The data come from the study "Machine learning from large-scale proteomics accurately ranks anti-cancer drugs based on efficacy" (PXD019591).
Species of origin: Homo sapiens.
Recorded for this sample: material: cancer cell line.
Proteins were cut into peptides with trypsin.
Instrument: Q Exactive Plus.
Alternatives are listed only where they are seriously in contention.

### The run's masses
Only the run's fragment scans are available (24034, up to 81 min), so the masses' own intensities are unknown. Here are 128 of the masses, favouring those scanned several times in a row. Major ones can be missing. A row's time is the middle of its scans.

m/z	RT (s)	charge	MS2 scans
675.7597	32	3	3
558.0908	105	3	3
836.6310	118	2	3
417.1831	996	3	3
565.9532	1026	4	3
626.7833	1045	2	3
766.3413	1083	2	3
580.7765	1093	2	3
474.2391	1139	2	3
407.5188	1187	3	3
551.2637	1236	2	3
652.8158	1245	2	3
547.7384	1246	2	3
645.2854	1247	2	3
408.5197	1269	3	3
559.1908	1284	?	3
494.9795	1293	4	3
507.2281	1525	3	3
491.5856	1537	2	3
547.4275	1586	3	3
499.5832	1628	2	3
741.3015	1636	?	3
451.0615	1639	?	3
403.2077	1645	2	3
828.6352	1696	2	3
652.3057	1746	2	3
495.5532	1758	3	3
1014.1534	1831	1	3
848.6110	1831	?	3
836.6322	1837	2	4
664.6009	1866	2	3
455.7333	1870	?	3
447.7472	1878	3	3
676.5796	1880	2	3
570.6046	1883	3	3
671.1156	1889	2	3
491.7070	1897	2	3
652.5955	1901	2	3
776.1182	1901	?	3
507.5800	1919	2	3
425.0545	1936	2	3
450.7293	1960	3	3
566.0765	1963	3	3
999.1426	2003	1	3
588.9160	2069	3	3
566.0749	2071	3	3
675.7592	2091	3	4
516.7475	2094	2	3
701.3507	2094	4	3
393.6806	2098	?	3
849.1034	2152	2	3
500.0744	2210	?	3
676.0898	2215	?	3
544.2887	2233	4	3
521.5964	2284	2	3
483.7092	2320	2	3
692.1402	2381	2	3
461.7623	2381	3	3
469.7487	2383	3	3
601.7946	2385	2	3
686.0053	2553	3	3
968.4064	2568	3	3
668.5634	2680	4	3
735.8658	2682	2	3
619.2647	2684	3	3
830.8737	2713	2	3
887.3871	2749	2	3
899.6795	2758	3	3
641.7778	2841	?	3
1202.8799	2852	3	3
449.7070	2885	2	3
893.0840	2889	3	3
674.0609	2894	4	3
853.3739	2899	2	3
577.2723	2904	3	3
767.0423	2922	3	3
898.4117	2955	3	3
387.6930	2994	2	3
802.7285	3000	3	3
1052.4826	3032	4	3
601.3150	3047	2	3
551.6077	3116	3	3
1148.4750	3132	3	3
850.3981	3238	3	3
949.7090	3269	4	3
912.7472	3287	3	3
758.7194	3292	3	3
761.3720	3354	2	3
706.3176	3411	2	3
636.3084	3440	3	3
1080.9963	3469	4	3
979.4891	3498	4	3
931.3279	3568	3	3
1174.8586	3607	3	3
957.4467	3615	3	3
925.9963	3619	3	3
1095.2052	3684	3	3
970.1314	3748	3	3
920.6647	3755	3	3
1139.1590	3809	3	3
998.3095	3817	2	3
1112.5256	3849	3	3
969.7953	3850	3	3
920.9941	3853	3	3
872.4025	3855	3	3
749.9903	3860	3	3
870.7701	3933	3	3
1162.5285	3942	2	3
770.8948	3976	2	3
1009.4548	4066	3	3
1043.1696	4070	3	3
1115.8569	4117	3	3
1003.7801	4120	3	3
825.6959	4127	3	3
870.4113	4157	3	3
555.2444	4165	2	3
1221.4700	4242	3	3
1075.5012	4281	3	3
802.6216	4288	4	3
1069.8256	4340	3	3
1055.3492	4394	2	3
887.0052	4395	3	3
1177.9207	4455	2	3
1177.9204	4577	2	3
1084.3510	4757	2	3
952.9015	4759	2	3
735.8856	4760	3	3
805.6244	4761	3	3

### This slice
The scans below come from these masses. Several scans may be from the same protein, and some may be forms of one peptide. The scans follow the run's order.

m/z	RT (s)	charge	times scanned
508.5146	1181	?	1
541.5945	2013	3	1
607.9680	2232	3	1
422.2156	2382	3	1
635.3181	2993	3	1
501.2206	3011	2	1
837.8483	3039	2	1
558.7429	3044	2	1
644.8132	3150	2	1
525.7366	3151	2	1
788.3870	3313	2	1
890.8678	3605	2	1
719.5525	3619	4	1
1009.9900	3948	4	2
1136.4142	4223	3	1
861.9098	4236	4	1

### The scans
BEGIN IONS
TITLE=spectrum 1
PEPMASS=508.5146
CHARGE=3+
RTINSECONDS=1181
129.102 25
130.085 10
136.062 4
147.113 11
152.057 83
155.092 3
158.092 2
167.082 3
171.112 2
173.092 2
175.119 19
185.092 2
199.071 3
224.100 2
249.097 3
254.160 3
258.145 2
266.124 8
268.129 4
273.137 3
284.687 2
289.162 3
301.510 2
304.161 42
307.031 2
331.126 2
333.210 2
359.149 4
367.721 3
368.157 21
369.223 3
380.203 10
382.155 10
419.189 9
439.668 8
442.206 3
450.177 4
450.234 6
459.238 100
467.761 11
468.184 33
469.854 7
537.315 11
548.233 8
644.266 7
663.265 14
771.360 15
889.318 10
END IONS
Labelled peaks: 175.119 is y1 +R | 304.161 is y2 +E | 419.189 is y3 +D | 548.233 is y4 +E | 663.265 is y5 +D | 266.124 is b2 +HQ | 468.184 is b4 +SD | 158.092 is y1-NH3 | 249.097 is b2-NH3 | 450.177 is b4-H2O | 382.155 is b7-H3PO4²⁺ | 439.668 is b8-H3PO4²⁺ | 331.126 is int. QSD
Potential peptides:
1. HQSDPS(ph)EDEDER (95%)

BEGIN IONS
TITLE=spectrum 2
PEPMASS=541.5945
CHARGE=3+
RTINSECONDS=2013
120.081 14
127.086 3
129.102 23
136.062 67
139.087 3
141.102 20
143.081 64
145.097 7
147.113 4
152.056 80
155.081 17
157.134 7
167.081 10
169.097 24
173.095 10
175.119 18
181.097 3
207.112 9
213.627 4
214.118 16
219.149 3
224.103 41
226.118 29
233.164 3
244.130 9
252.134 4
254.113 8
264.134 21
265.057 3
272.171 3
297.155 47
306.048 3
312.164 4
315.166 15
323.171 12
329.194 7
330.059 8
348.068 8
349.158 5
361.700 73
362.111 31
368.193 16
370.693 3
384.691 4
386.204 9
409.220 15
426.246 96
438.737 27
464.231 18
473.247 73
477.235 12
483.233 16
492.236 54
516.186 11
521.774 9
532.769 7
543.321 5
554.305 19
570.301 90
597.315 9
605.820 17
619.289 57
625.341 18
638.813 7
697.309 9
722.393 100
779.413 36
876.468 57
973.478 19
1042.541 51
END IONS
Labelled peaks: 175.119 is y1 +R | 272.171 is y2 +P | 329.194 is y3 +G | 426.246 is y4 +P | 213.627 is y4²⁺ | 554.305 is y5 +Q | 625.341 is y6 +A | 722.393 is y7 +P | 361.700 is y7²⁺ | 779.413 is y8 +G | 876.468 is y9 +P | 438.737 is y9²⁺ | 619.289 is y12²⁺ +PPS(ph) | 143.081 is b2 +AA | 214.118 is b3 +A | 315.166 is b4 +T | 386.204 is b5 +A | 312.164 is y3-NH3 | 409.220 is y4-NH3 | 473.247 is y10-H3PO4²⁺ | 1042.541 is y11-H3PO4 | 521.774 is y11-H3PO4²⁺ | 570.301 is y12-H3PO4²⁺ | 605.820 is y13-H3PO4²⁺ | 297.155 is b4-H2O | 368.193 is b5-H2O | 127.086 is int. PG-CO | 141.102 is int. AP-CO | 155.081 is int. PG | 169.097 is int. AP | 226.118 is int. QP | 244.130 is int. AAT | 252.134 is int. PGP | 265.057 is int. PS(ph) | 323.171 is int. PGPA | 362.111 is int. PPS(ph) | 516.186 is int. PPS(ph)PG
Potential peptides:
1. AAATAPPS(ph)PGPAQPGPR (99%)

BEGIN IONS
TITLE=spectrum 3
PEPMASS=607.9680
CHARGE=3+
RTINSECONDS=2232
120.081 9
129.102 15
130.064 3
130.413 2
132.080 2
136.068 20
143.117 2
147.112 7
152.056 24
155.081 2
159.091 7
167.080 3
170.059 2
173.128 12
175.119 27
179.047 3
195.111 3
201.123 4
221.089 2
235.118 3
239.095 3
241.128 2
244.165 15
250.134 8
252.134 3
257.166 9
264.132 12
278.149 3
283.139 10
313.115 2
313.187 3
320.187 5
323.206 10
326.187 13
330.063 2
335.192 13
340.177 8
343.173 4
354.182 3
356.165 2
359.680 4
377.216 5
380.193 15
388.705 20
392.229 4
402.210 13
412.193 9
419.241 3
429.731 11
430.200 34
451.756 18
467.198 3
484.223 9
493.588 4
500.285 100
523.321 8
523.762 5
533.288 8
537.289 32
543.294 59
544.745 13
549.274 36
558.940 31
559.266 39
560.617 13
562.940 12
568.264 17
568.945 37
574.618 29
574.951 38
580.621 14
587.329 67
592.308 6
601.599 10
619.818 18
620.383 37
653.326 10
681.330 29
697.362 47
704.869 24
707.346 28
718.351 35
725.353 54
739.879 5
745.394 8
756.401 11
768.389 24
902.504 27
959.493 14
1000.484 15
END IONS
Labelled peaks: 147.112 is y1 +K | 244.165 is y2 +P | 718.351 is y6 | 359.680 is y6²⁺ | 1000.484 is y9 +PGQ | 549.274 is y10²⁺ +P | 343.173 is b3 +RGE | 430.200 is b4 +S | 264.132 is b5²⁺ +P | 725.353 is b7 +PT | 129.102 is y1-H2O | 313.187 is y3-H3PO4 | 523.321 is y5-H3PO4 | 620.383 is y6-H3PO4 | 902.504 is y9-H3PO4 | 451.756 is y9-H3PO4²⁺ | 500.285 is y10-H3PO4²⁺ | 412.193 is b4-H2O | 707.346 is b7-H2O | 697.362 is b14-H2O²⁺ | 402.210 is a4 | 252.134 is int. PPG | 283.139 is int. PGQ | 380.193 is int. PPGQ
Potential peptides:
1. RGESPPTPPGQPPIS(ph)PK (99%)

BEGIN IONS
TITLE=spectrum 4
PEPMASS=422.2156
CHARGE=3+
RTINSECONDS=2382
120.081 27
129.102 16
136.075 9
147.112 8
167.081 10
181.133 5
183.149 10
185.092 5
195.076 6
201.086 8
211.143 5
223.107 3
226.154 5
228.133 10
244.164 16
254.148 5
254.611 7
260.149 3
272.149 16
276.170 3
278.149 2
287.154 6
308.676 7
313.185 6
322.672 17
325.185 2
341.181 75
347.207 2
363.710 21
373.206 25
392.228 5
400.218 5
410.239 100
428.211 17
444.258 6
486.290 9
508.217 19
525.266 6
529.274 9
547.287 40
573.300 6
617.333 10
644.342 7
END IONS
Labelled peaks: 147.112 is y1 +K | 244.164 is y2 +P | 508.217 is y4 +PS(ph) | 254.611 is y4²⁺ | 276.170 is b2 +FK | 347.207 is b3 +A | 547.287 is b5 +EA | 644.342 is b6 +P | 322.672 is b6²⁺ | 129.102 is y1-H2O | 226.154 is y2-H2O | 313.185 is y3-H3PO4 | 410.239 is y4-H3PO4 | 529.274 is b5-H2O | 183.149 is int. PL-CO | 201.086 is int. AE | 211.143 is int. PL | 400.218 is int. KAEA | 120.081 is immonium F
Potential peptides:
1. FKAEAPLPS(ph)PK (99%)

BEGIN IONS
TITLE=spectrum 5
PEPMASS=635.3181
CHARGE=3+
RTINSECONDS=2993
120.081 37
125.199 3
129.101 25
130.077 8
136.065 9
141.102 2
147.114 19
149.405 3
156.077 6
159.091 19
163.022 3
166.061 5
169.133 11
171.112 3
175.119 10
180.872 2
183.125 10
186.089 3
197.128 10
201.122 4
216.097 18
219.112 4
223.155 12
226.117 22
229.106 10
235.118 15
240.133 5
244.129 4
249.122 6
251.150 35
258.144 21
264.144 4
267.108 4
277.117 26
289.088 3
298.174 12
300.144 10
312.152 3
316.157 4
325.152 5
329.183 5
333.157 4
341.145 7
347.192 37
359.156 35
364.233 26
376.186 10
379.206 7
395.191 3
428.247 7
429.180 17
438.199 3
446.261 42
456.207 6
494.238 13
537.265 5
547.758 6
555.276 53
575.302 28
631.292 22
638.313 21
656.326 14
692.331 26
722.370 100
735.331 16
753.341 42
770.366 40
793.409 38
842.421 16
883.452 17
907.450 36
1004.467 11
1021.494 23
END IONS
Labelled peaks: 147.114 is y1 +K | 347.192 is y3 +AE | 446.261 is y4 +V | 575.302 is y5 +E | 722.370 is y6 +F | 793.409 is y7 +A | 907.450 is y8 +N | 1021.494 is y9 +N | 244.129 is b2 +KD | 359.156 is b3 +D | 456.207 is b4 +P | 555.276 is b5 +V | 656.326 is b6 +T | 770.366 is b7 +N | 883.452 is b8 +L | 129.101 is y1-H2O | 258.144 is y2-H2O | 329.183 is y3-H2O | 428.247 is y4-H2O | 1004.467 is y9-NH3 | 226.117 is b2-H2O | 341.145 is b3-H2O | 438.199 is b4-H2O | 537.265 is b5-H2O | 638.313 is b6-H2O | 753.341 is b7-NH3 | 547.758 is b10-NH3²⁺ | 169.133 is int. PV-CO | 171.112 is int. VA | 186.089 is int. NA | 197.128 is int. PV | 201.122 is int. VT | 216.097 is int. TN | 219.112 is int. AF | 249.122 is int. FE-CO | 277.117 is int. FE | 298.174 is int. PVT | 312.152 is int. DPV | 333.157 is int. NAF | 376.186 is int. FEV | 120.081 is immonium F
Potential peptides:
1. KDDPVTNLNNAFEVAEK (99%)

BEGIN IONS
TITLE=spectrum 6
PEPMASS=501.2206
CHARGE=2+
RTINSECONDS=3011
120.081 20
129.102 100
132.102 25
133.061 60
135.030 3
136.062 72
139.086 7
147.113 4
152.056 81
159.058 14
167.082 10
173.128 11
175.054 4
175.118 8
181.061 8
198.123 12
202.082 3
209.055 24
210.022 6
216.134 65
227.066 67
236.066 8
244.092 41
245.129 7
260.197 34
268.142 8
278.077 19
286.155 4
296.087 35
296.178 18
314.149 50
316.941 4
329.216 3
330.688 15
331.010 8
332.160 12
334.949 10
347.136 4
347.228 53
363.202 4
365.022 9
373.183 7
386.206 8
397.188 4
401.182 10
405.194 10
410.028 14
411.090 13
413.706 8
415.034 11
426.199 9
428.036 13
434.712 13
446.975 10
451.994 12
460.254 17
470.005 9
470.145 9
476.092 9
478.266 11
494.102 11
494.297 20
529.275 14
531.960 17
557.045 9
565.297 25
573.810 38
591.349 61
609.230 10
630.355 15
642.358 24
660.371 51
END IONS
Labelled peaks: 132.102 is y1 +I | 260.197 is y2 +K | 347.228 is y3 +S | 494.297 is y4 +F | 591.349 is y5 +P | 296.178 is y5²⁺ | 244.092 is b2 +DQ | 411.090 is b3 +S(ph) | 329.216 is y3-H2O | 660.371 is y6-H3PO4 | 330.688 is y6-H3PO4²⁺ | 227.066 is b2-NH3 | 314.149 is int. PFS-H2O | 332.160 is int. PFS | 363.202 is int. FSK | 460.254 is int. PFSK | 120.081 is immonium F
Potential peptides:
1. DQS(ph)PFSKI (99%)

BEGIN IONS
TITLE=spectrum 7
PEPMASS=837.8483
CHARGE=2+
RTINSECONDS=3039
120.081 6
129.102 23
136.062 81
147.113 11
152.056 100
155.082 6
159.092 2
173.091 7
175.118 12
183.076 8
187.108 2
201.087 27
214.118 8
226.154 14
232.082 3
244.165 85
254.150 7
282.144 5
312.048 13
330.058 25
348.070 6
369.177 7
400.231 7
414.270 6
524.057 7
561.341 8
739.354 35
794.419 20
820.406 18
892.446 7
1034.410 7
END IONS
Labelled peaks: 147.113 is y1 +K | 244.165 is y2 +P | 414.270 is y4 +GI | 561.341 is y5 +F | 892.446 is y8 +DSE | 201.087 is b2 +EA | 129.102 is y1-H2O | 226.154 is y2-H2O | 183.076 is b2-H2O | 282.144 is b3-H2O | 173.091 is a2 | 120.081 is immonium F
Potential peptides:
1. EAVNS(ph)DSDSEFGIPK (50%)
2. EAVNSDS(ph)DSEFGIPK (30%)
3. EAVNSDSDS(ph)EFGIPK (5%)

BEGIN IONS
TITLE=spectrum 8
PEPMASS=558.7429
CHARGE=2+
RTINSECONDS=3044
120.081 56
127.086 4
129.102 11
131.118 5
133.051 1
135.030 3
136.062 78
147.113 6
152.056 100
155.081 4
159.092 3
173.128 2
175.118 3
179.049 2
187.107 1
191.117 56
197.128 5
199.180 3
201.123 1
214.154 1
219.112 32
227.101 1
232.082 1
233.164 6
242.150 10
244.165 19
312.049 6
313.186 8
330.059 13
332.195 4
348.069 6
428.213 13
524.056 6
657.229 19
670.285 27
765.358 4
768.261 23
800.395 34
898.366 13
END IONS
Labelled peaks: 147.113 is y1 +K | 244.165 is y2 +P | 657.229 is y5 +MDS(ph) | 898.366 is y7 +LQ | 219.112 is b2 +AF | 332.195 is b3 +L | 129.102 is y1-H2O | 313.186 is y3-H3PO4 | 428.213 is y4-H3PO4 | 768.261 is y6-NH3 | 800.395 is y7-H3PO4 | 191.117 is a2 | 214.154 is int. LQ-CO | 242.150 is int. LQ | 120.081 is immonium F
Potential peptides:
1. AFLQMDS(ph)PK (99%)

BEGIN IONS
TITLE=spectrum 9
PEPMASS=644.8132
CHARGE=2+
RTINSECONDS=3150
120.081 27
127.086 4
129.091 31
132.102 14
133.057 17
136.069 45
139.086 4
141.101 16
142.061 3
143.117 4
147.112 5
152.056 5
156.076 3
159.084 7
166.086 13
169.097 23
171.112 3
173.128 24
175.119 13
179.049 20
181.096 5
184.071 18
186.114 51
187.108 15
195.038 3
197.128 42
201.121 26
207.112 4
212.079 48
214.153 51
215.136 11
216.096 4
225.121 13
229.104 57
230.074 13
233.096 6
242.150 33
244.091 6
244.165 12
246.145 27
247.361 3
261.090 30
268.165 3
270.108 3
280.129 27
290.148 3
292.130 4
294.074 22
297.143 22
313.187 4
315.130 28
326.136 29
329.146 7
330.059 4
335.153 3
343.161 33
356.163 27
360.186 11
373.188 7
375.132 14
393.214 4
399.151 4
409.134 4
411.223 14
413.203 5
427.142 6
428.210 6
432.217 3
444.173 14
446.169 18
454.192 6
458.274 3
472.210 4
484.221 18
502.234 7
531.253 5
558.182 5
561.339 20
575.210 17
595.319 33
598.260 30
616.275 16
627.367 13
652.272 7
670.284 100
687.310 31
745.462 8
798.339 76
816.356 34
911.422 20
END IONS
Labelled peaks: 132.102 is y1 +I | 246.145 is y2 +N | 360.186 is y3 +N | 242.150 is b2 +QI | 373.188 is b3 +M | 502.234 is b4 +E | 616.275 is b5 +N | 687.310 is b6 +A | 816.356 is b7 +E | 343.161 is y3-NH3 | 225.121 is b2-NH3 | 356.163 is b3-NH3 | 484.221 is b4-H2O | 598.260 is b5-H2O | 670.284 is b6-NH3 | 798.339 is b7-H2O | 911.422 is b8-H2O | 214.153 is a2 | 315.130 is int. ENA | 375.132 is int. MEN | 428.210 is int. NAEI | 444.173 is int. ENAE | 446.169 is int. MENA
Potential peptides:
1. QIMENAEINNI (99%)

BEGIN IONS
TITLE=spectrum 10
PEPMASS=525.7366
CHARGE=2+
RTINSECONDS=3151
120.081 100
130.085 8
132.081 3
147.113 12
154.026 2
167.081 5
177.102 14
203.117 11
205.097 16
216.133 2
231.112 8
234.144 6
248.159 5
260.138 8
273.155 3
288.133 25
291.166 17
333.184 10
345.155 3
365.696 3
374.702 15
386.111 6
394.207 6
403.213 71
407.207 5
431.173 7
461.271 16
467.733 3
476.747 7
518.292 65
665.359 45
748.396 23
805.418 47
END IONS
Labelled peaks: 147.113 is y1 +K | 234.144 is y2 +S | 291.166 is y3 +G | 461.271 is y5 +GL | 518.292 is y6 +G | 665.359 is y7 +F | 333.184 is y7²⁺ | 205.097 is b2 +FG | 386.111 is b3 +T(ph) | 130.085 is y1-NH3 | 216.133 is y2-H2O | 273.155 is y3-H2O | 748.396 is y8-H3PO4 | 374.702 is y8-H3PO4²⁺ | 805.418 is y9-H3PO4 | 403.213 is y9-H3PO4²⁺ | 288.133 is b3-H3PO4 | 177.102 is a2 | 476.747 is parent-H3PO4²⁺ | 120.081 is immonium F
Potential peptides:
1. FGT(ph)FGGLGSK (99%)

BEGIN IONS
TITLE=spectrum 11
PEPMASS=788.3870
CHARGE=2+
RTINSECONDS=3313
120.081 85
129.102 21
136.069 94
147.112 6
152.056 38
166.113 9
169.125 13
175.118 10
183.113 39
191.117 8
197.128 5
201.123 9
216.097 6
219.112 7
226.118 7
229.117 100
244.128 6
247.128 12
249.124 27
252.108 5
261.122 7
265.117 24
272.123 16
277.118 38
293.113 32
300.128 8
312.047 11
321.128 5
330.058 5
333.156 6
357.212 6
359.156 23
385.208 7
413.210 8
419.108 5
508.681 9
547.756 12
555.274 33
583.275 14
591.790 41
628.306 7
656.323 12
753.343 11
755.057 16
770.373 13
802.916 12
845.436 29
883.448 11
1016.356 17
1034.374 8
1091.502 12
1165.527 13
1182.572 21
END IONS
Relative to scan 5, the neutral mass is about 328.17 Da lighter. Recurring here: that scan's b2, b3, b5, b6, b7 and b8. Moved by the same mass: that scan's y5 to 247.128 (y2 here).
Labelled peaks: 247.128 is y2 +EV | 244.128 is b2 +KD | 359.156 is b3 +D | 555.274 is b5 +PV | 656.323 is b6 +T | 770.373 is b7 +N | 883.448 is b8 +L | 1182.572 is b11 +NNA | 591.790 is b11²⁺ | 229.117 is y2-H2O | 226.118 is b2-H2O | 753.343 is b7-NH3 | 547.756 is b10-NH3²⁺ | 583.275 is b11-NH3²⁺ | 183.113 is int. VT-H2O | 191.117 is int. AF-CO | 197.128 is int. PV | 201.123 is int. VT | 216.097 is int. TN | 219.112 is int. AF | 249.124 is int. FE-CO | 277.118 is int. FE | 300.128 is int. NNA | 333.156 is int. NAF | 413.210 is int. LNNA | 120.081 is immonium F
Potential peptides:
1. KDDPVTNLNNAFEV (99%)

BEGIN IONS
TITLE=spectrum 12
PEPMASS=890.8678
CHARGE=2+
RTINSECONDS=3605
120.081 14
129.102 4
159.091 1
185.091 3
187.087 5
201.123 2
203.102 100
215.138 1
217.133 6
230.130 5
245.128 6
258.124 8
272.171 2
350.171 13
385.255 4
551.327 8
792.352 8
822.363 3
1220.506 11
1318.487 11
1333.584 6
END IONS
Labelled peaks: 203.102 is y2 +PS | 350.171 is y3 +F | 822.363 is b7 | 1318.487 is b11 | 185.091 is y2-H2O | 1220.506 is b11-H3PO4 | 1333.584 is b12-H3PO4 | 217.133 is int. FP-CO | 245.128 is int. FP | 120.081 is immonium F
Potential peptides:
1. KTSFDQDS(ph)DVDIFPS (85%)
2. something else (15%)

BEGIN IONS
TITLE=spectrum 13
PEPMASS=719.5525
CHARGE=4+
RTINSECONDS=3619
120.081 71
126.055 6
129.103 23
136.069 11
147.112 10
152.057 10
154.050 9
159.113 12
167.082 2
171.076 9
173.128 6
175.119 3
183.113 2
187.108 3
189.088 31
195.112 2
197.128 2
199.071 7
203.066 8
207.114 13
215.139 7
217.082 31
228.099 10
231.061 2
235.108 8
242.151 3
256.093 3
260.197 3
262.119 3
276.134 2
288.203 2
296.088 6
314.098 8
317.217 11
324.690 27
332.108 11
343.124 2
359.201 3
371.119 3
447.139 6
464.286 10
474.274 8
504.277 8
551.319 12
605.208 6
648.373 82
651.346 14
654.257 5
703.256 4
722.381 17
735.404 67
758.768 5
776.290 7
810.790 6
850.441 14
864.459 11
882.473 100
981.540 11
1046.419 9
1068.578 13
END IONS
Labelled peaks: 147.112 is y1 +K | 260.197 is y2 +L | 317.217 is y3 +G | 159.113 is y3²⁺ | 464.286 is y4 +F | 551.319 is y5 +S | 648.373 is y6 +P | 324.690 is y6²⁺ | 735.404 is y7 +S | 882.473 is y8 +F | 981.540 is y9 +V | 1068.578 is y10 +S | 217.082 is b2 +SE | 332.108 is b3 +D | 447.139 is b4 +D | 605.208 is b6 +SA | 129.103 is y1-H2O | 359.201 is y7-H2O²⁺ | 864.459 is y8-H2O | 199.071 is b2-H2O | 314.098 is b3-H2O | 654.257 is b12-H3PO4²⁺ | 758.768 is b13-H2O²⁺ | 776.290 is b14-H3PO4²⁺ | 189.088 is a2 | 187.108 is int. SV | 203.066 is int. DS | 207.114 is int. FS-CO | 231.061 is int. DD | 235.108 is int. FS | 120.081 is immonium F
Potential peptides:
1. SEDDSAKFDS(ph)NEEDSASVFSPSFGLK (85%)
2. SEDDS(ph)AKFDSNEEDSASVFSPSFGLK (10%)

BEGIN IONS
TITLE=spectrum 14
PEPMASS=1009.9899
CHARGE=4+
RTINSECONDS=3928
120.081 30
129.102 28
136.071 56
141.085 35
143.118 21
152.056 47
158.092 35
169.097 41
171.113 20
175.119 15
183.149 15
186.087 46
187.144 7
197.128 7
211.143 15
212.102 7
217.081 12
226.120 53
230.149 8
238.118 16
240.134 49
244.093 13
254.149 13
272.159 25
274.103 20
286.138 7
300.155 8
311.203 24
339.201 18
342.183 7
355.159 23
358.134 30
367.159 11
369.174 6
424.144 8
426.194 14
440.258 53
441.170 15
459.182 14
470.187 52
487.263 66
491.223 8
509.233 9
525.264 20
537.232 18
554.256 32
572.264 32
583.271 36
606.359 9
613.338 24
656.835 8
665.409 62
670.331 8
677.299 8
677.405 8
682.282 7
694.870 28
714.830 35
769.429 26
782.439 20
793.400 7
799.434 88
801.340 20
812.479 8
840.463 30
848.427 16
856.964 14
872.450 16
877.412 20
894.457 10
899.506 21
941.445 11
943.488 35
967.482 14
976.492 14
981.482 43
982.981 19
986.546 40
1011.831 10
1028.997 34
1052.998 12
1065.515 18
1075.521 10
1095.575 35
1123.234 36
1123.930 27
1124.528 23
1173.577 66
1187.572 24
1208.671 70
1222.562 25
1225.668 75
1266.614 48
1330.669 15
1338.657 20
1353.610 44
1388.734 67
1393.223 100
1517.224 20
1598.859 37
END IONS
Labelled peaks: 175.119 is y1 +R | 440.258 is y4 +PAP | 665.409 is y6 +PK | 812.479 is y7 +F | 899.506 is y8 +S | 986.546 is y9 +S | 1266.614 is y11 +S(ph)L | 1222.562 is y21²⁺ | 981.482 is y35⁴⁺ | 186.087 is b2 +NA | 358.134 is b4 +GD | 459.182 is b5 +T | 572.264 is b6 +L | 1225.668 is y12-H3PO4 | 613.338 is y12-H3PO4²⁺ | 1388.734 is y13-H3PO4 | 694.870 is y13-H3PO4²⁺ | 1598.859 is y15-H3PO4 | 856.964 is y16-H3PO4²⁺ | 1173.577 is y21-H3PO4²⁺ | 1393.223 is y25-H3PO4²⁺ | 441.170 is b5-H2O | 554.256 is b6-H2O | 1517.224 is b27-H2O²⁺ | 158.092 is a2 | 244.093 is int. AGD | 274.103 is int. GDT | 339.201 is int. LPQ | 355.159 is int. PQE | 470.187 is int. PQED | 583.271 is int. PQEDL | 120.081 is immonium F
Potential peptides:
1. NAGDTLPQEDLPLTKPEMFENPLYGS(ph)LSSFPKPAPR (85%)
2. something else (15%)

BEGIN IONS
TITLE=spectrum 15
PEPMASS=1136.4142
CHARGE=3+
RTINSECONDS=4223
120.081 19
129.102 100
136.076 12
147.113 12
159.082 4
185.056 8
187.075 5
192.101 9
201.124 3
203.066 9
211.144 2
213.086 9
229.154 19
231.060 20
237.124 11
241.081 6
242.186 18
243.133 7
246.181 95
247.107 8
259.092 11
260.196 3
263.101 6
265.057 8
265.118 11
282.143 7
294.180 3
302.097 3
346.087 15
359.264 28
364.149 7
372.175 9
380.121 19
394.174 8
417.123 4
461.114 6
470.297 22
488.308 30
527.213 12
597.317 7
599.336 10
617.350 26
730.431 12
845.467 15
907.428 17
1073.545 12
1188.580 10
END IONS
Labelled peaks: 246.181 is y2 +KV | 359.264 is y3 +L | 488.308 is y4 +E | 617.350 is y5 +E | 730.431 is y6 +L | 845.467 is y7 +D | 1073.545 is y9 +NN | 1188.580 is y10 +D | 265.118 is b2 +YT | 527.213 is b4 +FD | 229.154 is y2-NH3 | 470.297 is y4-H2O | 599.336 is y5-H2O | 247.107 is b2-H2O | 394.174 is b3-H2O | 237.124 is a2 | 203.066 is int. DD-CO | 231.060 is int. DD | 241.081 is int. EE-H2O | 242.186 is int. LK | 243.133 is int. LE | 259.092 is int. EE | 263.101 is int. FD | 302.097 is int. DDA | 346.087 is int. DDD | 364.149 is int. TFD | 372.175 is int. LEE | 417.123 is int. DDDA | 461.114 is int. DDDD | 120.081 is immonium F | 136.076 is immonium Y
Potential peptides:
1. YTFDFS(ph)EEEDDDADDDDDDNNDLEELKV (90%)

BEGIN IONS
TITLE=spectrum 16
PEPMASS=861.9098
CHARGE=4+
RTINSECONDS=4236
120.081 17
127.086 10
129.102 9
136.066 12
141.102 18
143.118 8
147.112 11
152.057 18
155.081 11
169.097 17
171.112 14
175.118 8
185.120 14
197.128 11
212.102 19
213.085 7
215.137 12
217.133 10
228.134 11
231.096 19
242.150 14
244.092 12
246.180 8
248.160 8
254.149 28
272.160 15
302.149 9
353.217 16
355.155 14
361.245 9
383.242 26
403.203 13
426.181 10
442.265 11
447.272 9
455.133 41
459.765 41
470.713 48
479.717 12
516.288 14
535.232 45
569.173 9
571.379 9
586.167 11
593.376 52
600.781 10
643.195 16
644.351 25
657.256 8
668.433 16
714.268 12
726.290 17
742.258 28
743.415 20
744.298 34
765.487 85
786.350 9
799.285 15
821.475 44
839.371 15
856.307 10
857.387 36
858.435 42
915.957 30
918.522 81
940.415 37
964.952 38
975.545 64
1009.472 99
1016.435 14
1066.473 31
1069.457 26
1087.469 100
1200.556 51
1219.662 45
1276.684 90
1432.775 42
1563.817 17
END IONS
Labelled peaks: 147.112 is y1 +K | 246.180 is y2 +V | 383.242 is y3 +H | 593.376 is y5 +PL | 821.475 is y7 +PM | 918.522 is y8 +P | 459.765 is y8²⁺ | 975.545 is y9 +G | 1219.662 is y11 +PF | 1276.684 is y12 +G | 1432.775 is y14 +GV | 1563.817 is y15 +M | 1009.472 is y18²⁺ +PNY(ph) | 169.097 is b2 +AP | 426.181 is b4 +PC(cam) | 744.298 is b8 | 857.387 is b9 +I | 1087.469 is b11 +TE | 1200.556 is b12 +I | 129.102 is y1-H2O | 726.290 is b8-H2O | 839.371 is b9-H2O | 940.415 is b10-H2O | 1069.457 is b11-H2O | 141.102 is a2 | 127.086 is int. GP-CO | 155.081 is int. GP | 197.128 is int. IT-H2O | 212.102 is int. NP | 213.085 is int. TE-H2O | 215.137 is int. IT | 228.134 is int. IN | 231.096 is int. TE | 254.149 is int. VGP | 302.149 is int. GPF | 447.272 is int. PLHV | 455.133 is int. PNY(ph) | 569.173 is int. NPNY(ph) | 643.195 is int. PNY(ph)MG | 742.258 is int. PNY(ph)MGV | 120.081 is immonium F
Potential peptides:
1. APPC(cam)SGSSITEIINPNY(ph)MGVGPFGPPMPLHVK (95%)

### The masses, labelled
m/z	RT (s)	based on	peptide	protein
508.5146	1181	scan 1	HQSDPS(ph)EDEDER	SGK3
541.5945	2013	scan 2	AAATAPPS(ph)PGPAQPGPR	SAMD1
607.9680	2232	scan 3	RGESPPTPPGQPPIS(ph)PK	INPP5D
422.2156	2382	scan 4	FKAEAPLPS(ph)PK	AHNAK
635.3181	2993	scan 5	KDDPVTNLNNAFEVAEK	ACTN4
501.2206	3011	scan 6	DQS(ph)PFSKI	PPIG
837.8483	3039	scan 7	EAVNS(ph)DSDSEFGIPK (site uncertain)	TOP2B
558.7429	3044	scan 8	AFLQMDS(ph)PK	SGK3
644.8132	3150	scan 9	QIMENAEINNI	TOP2B (or a close relative)
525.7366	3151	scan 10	FGT(ph)FGGLGSK	AHNAK
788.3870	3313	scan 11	KDDPVTNLNNAFEV	ACTN4
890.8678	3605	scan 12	KTSFDQDS(ph)DVDIFPS	TOP2B
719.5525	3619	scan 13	SEDDSAKFDS(ph)NEEDSASVFSPSFGLK (site uncertain)	TOP2B
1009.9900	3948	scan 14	NAGDTLPQEDLPLTKPEMFENPLYGS(ph)LSSFPKPAPR	INPP5D
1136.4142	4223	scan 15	YTFDFS(ph)EEEDDDADDDDDDNNDLEELKV	TOP2B
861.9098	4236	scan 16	APPC(cam)SGSSITEIINPNY(ph)MGVGPFGPPMPLHVK	INPP5D

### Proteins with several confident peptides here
- Scans 1 and 8: 2 peptides of Serine/threonine-protein kinase Sgk3 (SGK3, Q96BR1). These scans cover residues 115-135 of its 496 residues.
- Scans 3, 14 and 16: 3 peptides of Phosphatidylinositol 3,4,5-trisphosphate 5-phosphatase 1 (INPP5D, Q92835). These scans cover residues 899-930, 957-973 and 999-1034 of its 1189 residues.
- Scans 4 and 10: 2 peptides of Neuroblast differentiation-associated protein AHNAK (AHNAK, Q09666). These scans cover residues 5102-5112 and 5822-5831 of its 5890 residues.
- Scans 5 and 11: 2 peptides of Alpha-actinin-4 (ACTN4, O43707). These scans cover residues 217-233 of its 911 residues.
- Scans 7, 9, 12, 13 and 15: 5 peptides of DNA topoisomerase 2-beta (TOP2B, Q02880). These scans cover residues 521-531, 1370-1397, 1457-1482, 1518-1532 and 1574-1588 of its 1626 residues. 1 of the peptides could also come from a close relative.